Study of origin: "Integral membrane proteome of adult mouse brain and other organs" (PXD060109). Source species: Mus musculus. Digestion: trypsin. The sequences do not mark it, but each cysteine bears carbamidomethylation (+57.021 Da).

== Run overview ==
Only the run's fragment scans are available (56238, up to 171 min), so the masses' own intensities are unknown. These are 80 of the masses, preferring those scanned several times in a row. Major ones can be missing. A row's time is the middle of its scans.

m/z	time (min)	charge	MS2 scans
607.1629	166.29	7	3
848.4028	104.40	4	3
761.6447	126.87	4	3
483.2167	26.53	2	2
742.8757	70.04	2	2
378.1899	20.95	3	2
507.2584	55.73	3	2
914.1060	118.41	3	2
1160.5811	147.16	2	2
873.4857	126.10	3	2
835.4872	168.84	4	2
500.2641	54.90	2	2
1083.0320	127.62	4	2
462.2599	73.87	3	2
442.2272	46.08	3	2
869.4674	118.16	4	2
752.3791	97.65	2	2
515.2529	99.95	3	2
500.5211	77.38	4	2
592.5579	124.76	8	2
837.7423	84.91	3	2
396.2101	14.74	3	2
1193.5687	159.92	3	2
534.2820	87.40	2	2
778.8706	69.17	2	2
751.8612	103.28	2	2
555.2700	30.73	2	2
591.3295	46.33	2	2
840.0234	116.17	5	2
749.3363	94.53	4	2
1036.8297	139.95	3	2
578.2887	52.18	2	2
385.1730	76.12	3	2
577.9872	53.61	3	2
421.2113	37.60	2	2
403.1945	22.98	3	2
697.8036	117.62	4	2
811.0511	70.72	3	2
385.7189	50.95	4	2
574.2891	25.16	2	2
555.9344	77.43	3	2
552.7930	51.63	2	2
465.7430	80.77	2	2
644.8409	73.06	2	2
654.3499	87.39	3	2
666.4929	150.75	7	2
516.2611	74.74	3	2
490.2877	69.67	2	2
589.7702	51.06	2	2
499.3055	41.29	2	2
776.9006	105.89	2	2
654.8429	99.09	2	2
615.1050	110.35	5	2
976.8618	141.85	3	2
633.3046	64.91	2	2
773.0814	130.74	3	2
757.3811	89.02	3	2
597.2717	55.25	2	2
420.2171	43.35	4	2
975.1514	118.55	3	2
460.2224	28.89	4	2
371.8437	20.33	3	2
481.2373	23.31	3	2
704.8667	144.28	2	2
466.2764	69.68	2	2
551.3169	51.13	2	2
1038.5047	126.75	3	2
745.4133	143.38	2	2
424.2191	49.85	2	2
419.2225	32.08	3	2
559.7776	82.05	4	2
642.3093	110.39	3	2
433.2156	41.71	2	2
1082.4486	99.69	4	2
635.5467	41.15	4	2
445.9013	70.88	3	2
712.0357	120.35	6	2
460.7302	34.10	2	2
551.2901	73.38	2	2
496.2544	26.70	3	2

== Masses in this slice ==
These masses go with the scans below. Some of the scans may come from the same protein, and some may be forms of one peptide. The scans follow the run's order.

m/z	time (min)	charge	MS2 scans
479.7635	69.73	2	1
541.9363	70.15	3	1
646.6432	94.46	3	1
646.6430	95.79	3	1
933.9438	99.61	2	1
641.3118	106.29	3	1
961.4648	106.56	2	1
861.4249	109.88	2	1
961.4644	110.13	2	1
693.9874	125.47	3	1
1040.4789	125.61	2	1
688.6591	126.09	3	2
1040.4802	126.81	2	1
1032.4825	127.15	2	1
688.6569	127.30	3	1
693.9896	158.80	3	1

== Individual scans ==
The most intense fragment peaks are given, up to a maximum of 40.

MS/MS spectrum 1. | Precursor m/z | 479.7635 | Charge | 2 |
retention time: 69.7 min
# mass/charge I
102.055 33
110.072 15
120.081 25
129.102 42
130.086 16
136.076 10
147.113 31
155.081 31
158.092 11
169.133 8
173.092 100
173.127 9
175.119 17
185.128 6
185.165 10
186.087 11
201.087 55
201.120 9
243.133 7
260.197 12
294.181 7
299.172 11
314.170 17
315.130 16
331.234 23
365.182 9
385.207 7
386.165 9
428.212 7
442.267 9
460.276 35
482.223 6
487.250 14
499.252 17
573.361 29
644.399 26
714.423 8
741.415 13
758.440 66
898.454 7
Leading candidate: AENAIEALK
Match confidence: 99%
From: Sarcoplasmic/endoplasmic reticulum calcium ATPase 1 (Atp2a1, Q8R429) (or a close relative)
Ion assignments:
102.06  imm. E
129.10  y1-18
130.09  y1-17
147.11  y1
158.09  int(NA-28)
173.09  a2
185.13  int(AI)
186.09  int(NA)
201.09  b2
243.13  int(IE)
260.20  y2
299.17  int(NAI)
314.17  int(AIE)
315.13  b3
331.23  y3
385.21  int(AIEA)
386.17  b4
428.21  int(ENAI)
442.27  y4-18
460.28  y4
482.22  b5-17
499.25  b5
573.36  y5
644.40  y6
741.42  y7-17
758.44  y7

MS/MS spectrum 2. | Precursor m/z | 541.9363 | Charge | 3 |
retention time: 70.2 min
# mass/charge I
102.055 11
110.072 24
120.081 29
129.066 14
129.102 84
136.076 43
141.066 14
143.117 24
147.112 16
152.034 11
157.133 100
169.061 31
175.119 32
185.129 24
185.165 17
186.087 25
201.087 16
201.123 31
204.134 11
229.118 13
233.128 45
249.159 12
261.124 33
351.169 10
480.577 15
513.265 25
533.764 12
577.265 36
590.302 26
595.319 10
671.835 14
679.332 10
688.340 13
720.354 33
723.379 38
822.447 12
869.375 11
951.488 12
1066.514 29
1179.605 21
Leading candidate: AIEALKEYEPEM(ox)GK
Match confidence: 90%
From: Sarcoplasmic/endoplasmic reticulum calcium ATPase 1 (Atp2a1, Q8R429) (or a close relative)
Ion assignments:
102.06  imm. E
129.10  y1-18
136.08  imm. Y
147.11  y1
157.13  a2
185.13  b2
204.13  y2
351.17  y3
513.27  y5-64
577.27  y5
869.38  y7

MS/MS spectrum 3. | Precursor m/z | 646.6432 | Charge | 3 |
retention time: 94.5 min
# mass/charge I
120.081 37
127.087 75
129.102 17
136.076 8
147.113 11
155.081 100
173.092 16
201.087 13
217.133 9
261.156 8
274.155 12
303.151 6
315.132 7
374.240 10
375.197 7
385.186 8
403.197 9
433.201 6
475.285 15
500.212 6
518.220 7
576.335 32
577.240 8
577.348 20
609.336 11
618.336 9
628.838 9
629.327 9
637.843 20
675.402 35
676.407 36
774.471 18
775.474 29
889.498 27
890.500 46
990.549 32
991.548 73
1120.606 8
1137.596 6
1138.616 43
Leading candidate: none found

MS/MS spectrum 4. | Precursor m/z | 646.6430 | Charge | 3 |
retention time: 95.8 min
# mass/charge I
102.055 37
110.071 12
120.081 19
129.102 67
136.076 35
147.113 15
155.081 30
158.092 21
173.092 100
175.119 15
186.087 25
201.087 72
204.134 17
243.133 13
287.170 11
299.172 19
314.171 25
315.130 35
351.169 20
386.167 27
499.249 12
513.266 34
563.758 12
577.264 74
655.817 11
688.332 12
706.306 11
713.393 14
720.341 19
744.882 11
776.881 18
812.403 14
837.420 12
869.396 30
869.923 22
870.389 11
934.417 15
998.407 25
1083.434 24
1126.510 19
Compared with scan 2, this peptide measures about 314.12 Da heavier. The peaks in common include scan 2's y1, y2, y3 and y5. Shifted by that mass: that scan's b2 to 499.25 (b5 here).
Leading candidate: AENAIEALKEYEPEM(ox)GK
Match confidence: 98%
From: Sarcoplasmic/endoplasmic reticulum calcium ATPase 1 (Atp2a1, Q8R429) (or a close relative)
Ion assignments:
102.06  imm. E
129.10  y1-18
136.08  imm. Y
147.11  y1
158.09  int(NA-28)
173.09  a2
186.09  int(NA)
201.09  b2
204.13  y2
243.13  int(IE)
287.17  y3-64
299.17  int(NAI)
314.17  int(AIE)
315.13  b3
351.17  y3
386.17  b4
499.25  b5
513.27  y5-64
563.76  y9(2+)
577.26  y5
655.82  y11(2+)
706.31  y6
720.34  y12(2+)
744.88  y13-64(2+)
776.88  y13(2+)
934.42  y8-64
998.41  y8
1126.51  y9

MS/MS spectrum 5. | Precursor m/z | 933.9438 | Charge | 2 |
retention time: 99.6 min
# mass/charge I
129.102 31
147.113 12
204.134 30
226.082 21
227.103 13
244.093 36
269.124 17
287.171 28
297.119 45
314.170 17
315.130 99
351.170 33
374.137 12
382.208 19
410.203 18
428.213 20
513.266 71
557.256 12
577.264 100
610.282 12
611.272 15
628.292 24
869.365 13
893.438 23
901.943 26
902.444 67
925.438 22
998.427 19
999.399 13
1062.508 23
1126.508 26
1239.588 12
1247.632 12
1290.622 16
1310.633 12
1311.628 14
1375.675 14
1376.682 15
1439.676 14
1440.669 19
Compared with scan 4, this peptide measures about 71.03 Da lighter. Shared peaks include that scan's y1, y2, y3, y5 and y9. Shifted by that mass: scan 4's b3 to 244.09 (b2 here), b4 to 315.13 (b3 here), b5 to 428.21 (b4 here).
Leading candidate: ENAIEALKEYEPEM(ox)GK
Match confidence: 98%
From: Sarcoplasmic/endoplasmic reticulum calcium ATPase 1 (Atp2a1, Q8R429) (or a close relative)
Ion assignments:
129.10  y1-18
147.11  y1
204.13  y2
226.08  b2-18
227.10  int(EP)
244.09  b2
287.17  y3-64
297.12  b3-18
314.17  int(AIE)
315.13  b3
351.17  y3
374.14  int(PEM(ox))
410.20  b4-18
428.21  b4
513.27  y5-64
557.26  b5
577.26  y5
610.28  b6-18
611.27  b6-17
628.29  b6
869.37  y7
901.94  prec-64(2+)
1062.51  y9-64
1126.51  y9
1239.59  y10
1290.62  b11
1310.63  y11
1311.63  y11 13C
1375.68  y12-64
1376.68  y12-64 13C
1439.68  y12
1440.67  y12 13C

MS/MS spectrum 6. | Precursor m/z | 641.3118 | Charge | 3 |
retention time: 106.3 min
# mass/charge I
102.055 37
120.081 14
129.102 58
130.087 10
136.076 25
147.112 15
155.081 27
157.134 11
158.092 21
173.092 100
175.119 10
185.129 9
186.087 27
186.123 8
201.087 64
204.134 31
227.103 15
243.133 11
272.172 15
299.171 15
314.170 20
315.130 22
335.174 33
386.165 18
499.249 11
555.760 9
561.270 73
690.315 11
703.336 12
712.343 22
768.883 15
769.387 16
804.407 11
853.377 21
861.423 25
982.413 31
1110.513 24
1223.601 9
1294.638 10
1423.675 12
Relative to scan 4, this peptide measures about 15.99 Da lighter. The peaks in common include scan 4's b2, b3, b4, b5, y1 and y2. Moved by the same mass: scan 4's y3 to 335.17, y5 to 561.27, y6 to 690.32, y8 to 982.41, y9 to 1110.51.
Leading candidate: AENAIEALKEYEPEMGK
Match confidence: 99%
From: Sarcoplasmic/endoplasmic reticulum calcium ATPase 1 (Atp2a1, Q8R429) (or a close relative)
Ion assignments:
102.06  imm. E
129.10  y1-18
130.09  y1-17
136.08  imm. Y
147.11  y1
157.13  int(AI-28)
158.09  int(NA-28)
173.09  a2
185.13  int(AI)
186.09  int(NA)
186.12  y2-18
201.09  b2
204.13  y2
227.10  int(EP)
243.13  int(IE)
299.17  int(NAI)
314.17  int(AIE)
315.13  b3
335.17  y3
386.17  b4
499.25  b5
555.76  y9(2+)
561.27  y5
690.32  y6
703.34  y12-18(2+)
712.34  y12(2+)
768.88  y13(2+)
769.39  y13(2+) 13C
804.41  y14(2+)
853.38  y7
861.42  y15(2+)
982.41  y8
1110.51  y9
1223.60  y10
1294.64  y11
1423.68  y12

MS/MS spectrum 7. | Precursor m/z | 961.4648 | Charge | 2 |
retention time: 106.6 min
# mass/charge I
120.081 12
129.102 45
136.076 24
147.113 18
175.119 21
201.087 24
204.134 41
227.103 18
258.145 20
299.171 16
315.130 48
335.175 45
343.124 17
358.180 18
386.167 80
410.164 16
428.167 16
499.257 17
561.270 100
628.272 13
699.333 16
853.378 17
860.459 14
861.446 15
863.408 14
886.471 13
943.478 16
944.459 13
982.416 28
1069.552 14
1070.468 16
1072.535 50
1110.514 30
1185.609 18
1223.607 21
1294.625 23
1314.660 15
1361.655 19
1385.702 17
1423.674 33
Same neutral mass as scan 6, at another charge and at about the same time. The peaks in common include that scan's y3, y5, y7, y8, y9, y10, y11 and y12.
Leading candidate: AENAIEALKEYEPEMGK
Match confidence: 99%
From: Sarcoplasmic/endoplasmic reticulum calcium ATPase 1 (Atp2a1, Q8R429) (or a close relative)
Ion assignments:
129.10  y1-18
136.08  imm. Y
147.11  y1
201.09  b2
204.13  y2
227.10  int(EP)
258.15  int(KE)
299.17  int(NAI)
315.13  b3
335.18  y3
386.17  b4
499.26  b5
561.27  y5
699.33  b7
853.38  y7
982.42  y8
1069.55  b10
1110.51  y9
1223.61  y10
1294.63  y11
1361.66  b12
1423.67  y12

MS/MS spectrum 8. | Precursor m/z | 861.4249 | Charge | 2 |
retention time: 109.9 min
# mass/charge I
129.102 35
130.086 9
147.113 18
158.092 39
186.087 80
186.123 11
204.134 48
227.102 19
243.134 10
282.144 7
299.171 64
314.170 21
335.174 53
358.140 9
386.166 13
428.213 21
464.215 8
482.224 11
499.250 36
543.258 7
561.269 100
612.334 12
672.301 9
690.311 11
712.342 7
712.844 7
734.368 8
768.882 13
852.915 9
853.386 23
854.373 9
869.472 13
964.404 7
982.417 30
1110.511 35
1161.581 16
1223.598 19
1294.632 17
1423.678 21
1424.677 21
Compared with scan 6, the neutral mass is about 200.08 Da lighter. Shared peaks include scan 6's y6, y8, y9, y10, y11, y12, y12(2+) and y13(2+). Moved by the same mass: that scan's b4 to 186.09 (b2 here), b5 to 299.17 (b3 here).
Leading candidate: NAIEALKEYEPEMGK
Match confidence: 99%
From: Sarcoplasmic/endoplasmic reticulum calcium ATPase 1 (Atp2a1, Q8R429) (or a close relative)
Ion assignments:
129.10  y1-18
130.09  y1-17
147.11  y1
158.09  a2
186.09  b2
186.12  y2-18
204.13  y2
227.10  int(EP)
243.13  int(IE)
282.14  b3-17
299.17  b3
314.17  int(AIE)
335.17  y3
358.14  int(PEM)
428.21  b4
464.22  y4
482.22  b5-17
499.25  b5
543.26  y5-18
561.27  y5
612.33  b6
672.30  y6-18
690.31  y6
712.34  y12(2+)
712.84  y12(2+) 13C
768.88  y13(2+)
852.92  prec-17(2+)
869.47  b8
964.40  y8-18
982.42  y8
1110.51  y9
1161.58  b10
1223.60  y10
1294.63  y11
1423.68  y12
1424.68  y12 13C

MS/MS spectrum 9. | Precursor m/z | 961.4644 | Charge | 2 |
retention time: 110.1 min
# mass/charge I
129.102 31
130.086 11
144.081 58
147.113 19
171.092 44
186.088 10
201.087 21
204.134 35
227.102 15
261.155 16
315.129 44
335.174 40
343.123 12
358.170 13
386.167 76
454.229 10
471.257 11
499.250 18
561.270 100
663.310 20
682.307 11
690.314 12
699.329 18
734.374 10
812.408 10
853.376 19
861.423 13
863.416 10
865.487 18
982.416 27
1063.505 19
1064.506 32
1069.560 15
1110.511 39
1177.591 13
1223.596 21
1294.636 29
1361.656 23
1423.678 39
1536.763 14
The same neutral mass as scan 6, at another charge, but 4 min later. The peaks in common include that scan's y6, y7, y8, y9, y10, y11, y12 and y15(2+).
Leading candidate: AENAIEALKEYEPEMGK
Match confidence: 99%
From: Sarcoplasmic/endoplasmic reticulum calcium ATPase 1 (Atp2a1, Q8R429) (or a close relative)
Ion assignments:
129.10  y1-18
130.09  y1-17
147.11  y1
186.09  int(NA)
201.09  b2
204.13  y2
227.10  int(EP)
315.13  b3
335.17  y3
358.17  a4
386.17  b4
471.26  a5
499.25  b5
561.27  y5
682.31  b7-17
690.31  y6
699.33  b7
812.41  b8
853.38  y7
861.42  y15(2+)
982.42  y8
1069.56  b10
1110.51  y9
1223.60  y10
1294.64  y11
1361.66  b12
1423.68  y12
1536.76  y13

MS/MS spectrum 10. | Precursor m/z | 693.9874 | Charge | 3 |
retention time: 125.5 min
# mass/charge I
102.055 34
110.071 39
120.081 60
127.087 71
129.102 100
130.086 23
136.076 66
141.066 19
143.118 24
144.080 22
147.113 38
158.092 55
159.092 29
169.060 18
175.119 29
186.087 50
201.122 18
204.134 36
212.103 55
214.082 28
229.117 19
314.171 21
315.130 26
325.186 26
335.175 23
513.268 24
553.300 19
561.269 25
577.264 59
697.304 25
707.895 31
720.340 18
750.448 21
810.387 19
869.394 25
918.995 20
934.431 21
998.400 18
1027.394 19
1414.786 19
Leading candidate: (fo)-NAENAIEALKEYEP(ox)EMGK
Match confidence: 30%
From: Sarcoplasmic/endoplasmic reticulum calcium ATPase 1 (Atp2a1, Q8R429) (or a close relative), if the peptide is right
Ion assignments:
102.06  imm. E
129.10  y1-18
130.09  y1-17
136.08  imm. Y
147.11  y1
186.09  a2
204.13  y2
214.08  b2
314.17  int(AIE)
315.13  a3
335.18  y3
577.26  y5
720.34  y12(2+)

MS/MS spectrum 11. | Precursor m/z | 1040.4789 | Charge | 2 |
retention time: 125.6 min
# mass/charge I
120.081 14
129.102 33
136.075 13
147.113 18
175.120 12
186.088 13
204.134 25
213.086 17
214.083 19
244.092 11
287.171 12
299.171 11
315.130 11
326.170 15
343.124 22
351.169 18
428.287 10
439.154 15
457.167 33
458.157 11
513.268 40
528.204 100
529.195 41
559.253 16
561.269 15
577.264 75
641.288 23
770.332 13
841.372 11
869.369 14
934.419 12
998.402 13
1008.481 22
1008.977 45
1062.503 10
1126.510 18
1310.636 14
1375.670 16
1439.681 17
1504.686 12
Relative to scan 4, the neutral mass is about 142.04 Da heavier. Recurring here: that scan's y1, y2, y3, y5 and y9. Moved by the same mass: that scan's b2 to 343.12 (b3 here), b3 to 457.17 (b4 here), b4 to 528.20 (b5 here), b5 to 641.29 (b6 here).
Leading candidate: (fo)-NAENAIEALKEYEPEM(ox)GK
Match confidence: 85%
From: Sarcoplasmic/endoplasmic reticulum calcium ATPase 1 (Atp2a1, Q8R429) (or a close relative)
Ion assignments:
129.10  y1-18
136.08  imm. Y
147.11  y1
186.09  a2
204.13  y2
214.08  b2
244.09  int(EN)
287.17  y3-64
299.17  int(NAI)
315.13  a3
343.12  b3
351.17  y3
439.15  b4-18
457.17  b4
513.27  y5-64
528.20  b5
559.25  y5-18
577.26  y5
641.29  b6
770.33  b7
841.37  b8
869.37  y7
934.42  y8-64
1008.48  prec-64(2+)
1008.98  prec-64(2+) 13C
1062.50  y9-64
1126.51  y9
1310.64  y11
1375.67  y12-64
1439.68  y12

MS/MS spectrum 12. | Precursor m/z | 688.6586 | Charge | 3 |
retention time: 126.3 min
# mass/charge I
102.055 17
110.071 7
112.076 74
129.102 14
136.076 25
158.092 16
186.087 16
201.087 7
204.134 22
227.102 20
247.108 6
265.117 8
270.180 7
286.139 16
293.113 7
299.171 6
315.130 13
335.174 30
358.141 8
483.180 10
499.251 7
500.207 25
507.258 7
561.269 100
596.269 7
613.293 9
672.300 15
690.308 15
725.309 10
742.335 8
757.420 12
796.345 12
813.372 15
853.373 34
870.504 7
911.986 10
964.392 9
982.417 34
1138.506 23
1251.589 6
Against scan 11, the neutral mass is about 15.99 Da lighter. Shared peaks include scan 11's y2. Shifted by that mass: that scan's y3 to 335.17, y5 to 561.27, y7 to 853.37.
Leading candidate: NAENAIEALK(fo)EYEPEMGK
Match confidence: 90%
From: Sarcoplasmic/endoplasmic reticulum calcium ATPase 1 (Atp2a1, Q8R429) (or a close relative)
Ion assignments:
102.06  imm. E
129.10  y1-18
136.08  imm. Y
158.09  a2
186.09  b2
201.09  int(AE)
204.13  y2
227.10  int(EP)
265.12  int(EY-28)
270.18  int(LK(fo))
286.14  int(K(fo)E)
293.11  int(EY)
299.17  int(NAI)
315.13  b3
335.17  y3
358.14  int(PEM)
483.18  b5-17
500.21  b5
561.27  y5
596.27  b6-17
613.29  b6
672.30  y6-18
690.31  y6
725.31  b7-17
742.34  b7
796.35  b8-17
813.37  b8
853.37  y7
982.42  y8
1138.51  y9
1251.59  y10

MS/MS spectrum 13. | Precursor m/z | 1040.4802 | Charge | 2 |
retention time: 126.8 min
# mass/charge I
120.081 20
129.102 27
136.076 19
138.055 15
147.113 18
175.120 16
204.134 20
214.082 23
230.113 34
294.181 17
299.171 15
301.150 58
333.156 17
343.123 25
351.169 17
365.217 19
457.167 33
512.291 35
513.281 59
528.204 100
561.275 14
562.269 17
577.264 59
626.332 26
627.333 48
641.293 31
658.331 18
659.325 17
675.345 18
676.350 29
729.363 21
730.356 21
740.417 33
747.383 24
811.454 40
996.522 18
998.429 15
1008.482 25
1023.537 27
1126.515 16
Same precursor as scan 11. Recurring here: scan 11's b4, b5, b6, y1, y2, y3, y5 and y9.
Leading candidate: (fo)-NAENAIEALKEYEPEM(ox)GK
Match confidence: 85%
From: Sarcoplasmic/endoplasmic reticulum calcium ATPase 1 (Atp2a1, Q8R429) (or a close relative)
Ion assignments:
129.10  y1-18
136.08  imm. Y
147.11  y1
204.13  y2
214.08  b2
299.17  int(NAI)
333.16  y3-18
343.12  b3
351.17  y3
457.17  b4
528.20  b5
577.26  y5
641.29  b6
1008.48  prec-64(2+)
1126.52  y9

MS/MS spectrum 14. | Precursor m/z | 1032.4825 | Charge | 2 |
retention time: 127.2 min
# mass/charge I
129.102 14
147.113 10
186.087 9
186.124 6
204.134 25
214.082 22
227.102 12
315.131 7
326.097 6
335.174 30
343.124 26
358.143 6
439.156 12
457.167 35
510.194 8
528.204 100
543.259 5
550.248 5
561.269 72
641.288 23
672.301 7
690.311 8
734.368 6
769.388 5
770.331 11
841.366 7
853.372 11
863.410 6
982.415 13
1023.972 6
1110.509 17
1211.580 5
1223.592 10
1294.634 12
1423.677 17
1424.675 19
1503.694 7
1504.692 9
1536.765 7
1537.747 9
The same neutral mass as scan 12, at another charge. A modification may sit on another residue here, which would move the fragments between the two sites. Shared peaks include that scan's y2, y3, y5, y6, y7 and y8.
Leading candidate: (fo)-NAENAIEALKEYEPEMGK
Match confidence: 90%
From: Sarcoplasmic/endoplasmic reticulum calcium ATPase 1 (Atp2a1, Q8R429) (or a close relative)
Ion assignments:
129.10  y1-18
147.11  y1
186.09  a2
186.12  y2-18
204.13  y2
214.08  b2
227.10  int(EP)
315.13  a3
326.10  b3-17
335.17  y3
343.12  b3
358.14  int(PEM)
439.16  b4-18
457.17  b4
510.19  b5-18
528.20  b5
543.26  y5-18
550.25  int(KEYE)
561.27  y5
641.29  b6
672.30  y6-18
690.31  y6
770.33  b7
841.37  b8
853.37  y7
982.42  y8
1023.97  prec-17(2+)
1110.51  y9
1211.58  b11
1223.59  y10
1294.63  y11
1423.68  y12
1424.68  y12 13C
1503.69  b13
1504.69  b13 13C
1536.77  y13

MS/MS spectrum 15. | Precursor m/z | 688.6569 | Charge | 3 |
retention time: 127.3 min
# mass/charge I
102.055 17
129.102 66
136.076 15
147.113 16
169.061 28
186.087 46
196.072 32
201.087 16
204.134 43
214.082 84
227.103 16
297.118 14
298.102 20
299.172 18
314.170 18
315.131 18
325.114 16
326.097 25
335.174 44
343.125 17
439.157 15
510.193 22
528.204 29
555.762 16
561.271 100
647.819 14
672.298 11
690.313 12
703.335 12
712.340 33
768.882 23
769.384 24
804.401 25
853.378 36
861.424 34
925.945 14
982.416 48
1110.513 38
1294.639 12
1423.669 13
The same neutral mass as scan 14, at another charge and at about the same time. Shared peaks include that scan's y3, y5, y6, y7, y8, y9, y11 and y12.
Leading candidate: (fo)-NAENAIEALKEYEPEMGK
Match confidence: 70%
From: Sarcoplasmic/endoplasmic reticulum calcium ATPase 1 (Atp2a1, Q8R429) (or a close relative), if the peptide is right
Ion assignments:
102.06  imm. E
129.10  y1-18
136.08  imm. Y
147.11  y1
186.09  a2
196.07  b2-18
201.09  int(AE)
204.13  y2
214.08  b2
227.10  int(EP)
299.17  int(NAI)
314.17  int(AIE)
315.13  a3
325.11  b3-18
326.10  b3-17
335.17  y3
343.13  b3
439.16  b4-18
510.19  b5-18
528.20  b5
555.76  y9(2+)
561.27  y5
647.82  y11(2+)
672.30  y6-18
690.31  y6
703.34  y12-18(2+)
712.34  y12(2+)
768.88  y13(2+)
769.38  y13(2+) 13C
804.40  y14(2+)
853.38  y7
861.42  y15(2+)
925.95  y16(2+)
982.42  y8
1110.51  y9
1294.64  y11
1423.67  y12

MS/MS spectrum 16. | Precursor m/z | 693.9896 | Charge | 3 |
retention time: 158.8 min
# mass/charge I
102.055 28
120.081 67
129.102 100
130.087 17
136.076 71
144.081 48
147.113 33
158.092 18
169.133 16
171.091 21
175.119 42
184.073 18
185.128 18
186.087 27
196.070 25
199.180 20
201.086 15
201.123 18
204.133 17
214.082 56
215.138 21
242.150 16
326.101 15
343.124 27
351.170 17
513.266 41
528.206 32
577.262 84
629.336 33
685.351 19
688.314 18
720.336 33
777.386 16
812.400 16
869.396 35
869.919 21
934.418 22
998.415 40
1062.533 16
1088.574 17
The same neutral mass as scan 13, at another charge, but 32 min later. Recurring here: scan 13's b2, b3, b5, y1, y2, y3 and y5.
Leading candidate: (fo)-NAENAIEALKEYEPEM(ox)GK
Match confidence: 85%
From: Sarcoplasmic/endoplasmic reticulum calcium ATPase 1 (Atp2a1, Q8R429) (or a close relative)
Ion assignments:
102.06  imm. E
129.10  y1-18
130.09  y1-17
136.08  imm. Y
147.11  y1
185.13  int(AI)
186.09  a2
196.07  b2-18
201.09  int(AE)
204.13  y2
214.08  b2
326.10  b3-17
343.12  b3
351.17  y3
513.27  y5-64
528.21  b5
577.26  y5
688.31  prec-17(3+)
720.34  y12(2+)
812.40  y14(2+)
934.42  y8-64
998.42  y8

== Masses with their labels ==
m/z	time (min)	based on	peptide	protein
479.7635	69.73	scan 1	AENAIEALK	Atp2a1 (or a close relative)
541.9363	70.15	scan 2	AIEALKEYEPEM(ox)GK	Atp2a1 (or a close relative)
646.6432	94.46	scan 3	not assigned	-
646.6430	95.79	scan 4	AENAIEALKEYEPEM(ox)GK	Atp2a1 (or a close relative)
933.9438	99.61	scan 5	ENAIEALKEYEPEM(ox)GK	Atp2a1 (or a close relative)
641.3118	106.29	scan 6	AENAIEALKEYEPEMGK	Atp2a1 (or a close relative)
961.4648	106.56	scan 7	AENAIEALKEYEPEMGK	Atp2a1 (or a close relative)
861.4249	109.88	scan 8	NAIEALKEYEPEMGK	Atp2a1 (or a close relative)
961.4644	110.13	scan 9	AENAIEALKEYEPEMGK	Atp2a1 (or a close relative)
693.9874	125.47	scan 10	(fo)-NAENAIEALKEYEP(ox)EMGK (only a guess)	Atp2a1 (or a close relative), if the peptide is right
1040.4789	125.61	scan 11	(fo)-NAENAIEALKEYEPEM(ox)GK	Atp2a1 (or a close relative)
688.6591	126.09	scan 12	NAENAIEALK(fo)EYEPEMGK	Atp2a1 (or a close relative)
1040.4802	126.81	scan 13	(fo)-NAENAIEALKEYEPEM(ox)GK	Atp2a1 (or a close relative)
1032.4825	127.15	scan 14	(fo)-NAENAIEALKEYEPEMGK	Atp2a1 (or a close relative)
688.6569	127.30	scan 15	(fo)-NAENAIEALKEYEPEMGK (uncertain)	Atp2a1 (or a close relative), if the peptide is right
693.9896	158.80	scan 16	(fo)-NAENAIEALKEYEPEM(ox)GK	Atp2a1 (or a close relative)

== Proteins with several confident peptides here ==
- Scans 1, 2, 4, 5, 6, 7, 8, 9, 11, 12, 13, 14 and 16: 6 peptides of Sarcoplasmic/endoplasmic reticulum calcium ATPase 1 (Atp2a1, Q8R429). These scans cover residues 111-128 of its 994 residues. Each could also come from a close relative. Scans 10 and 15 may belong here too.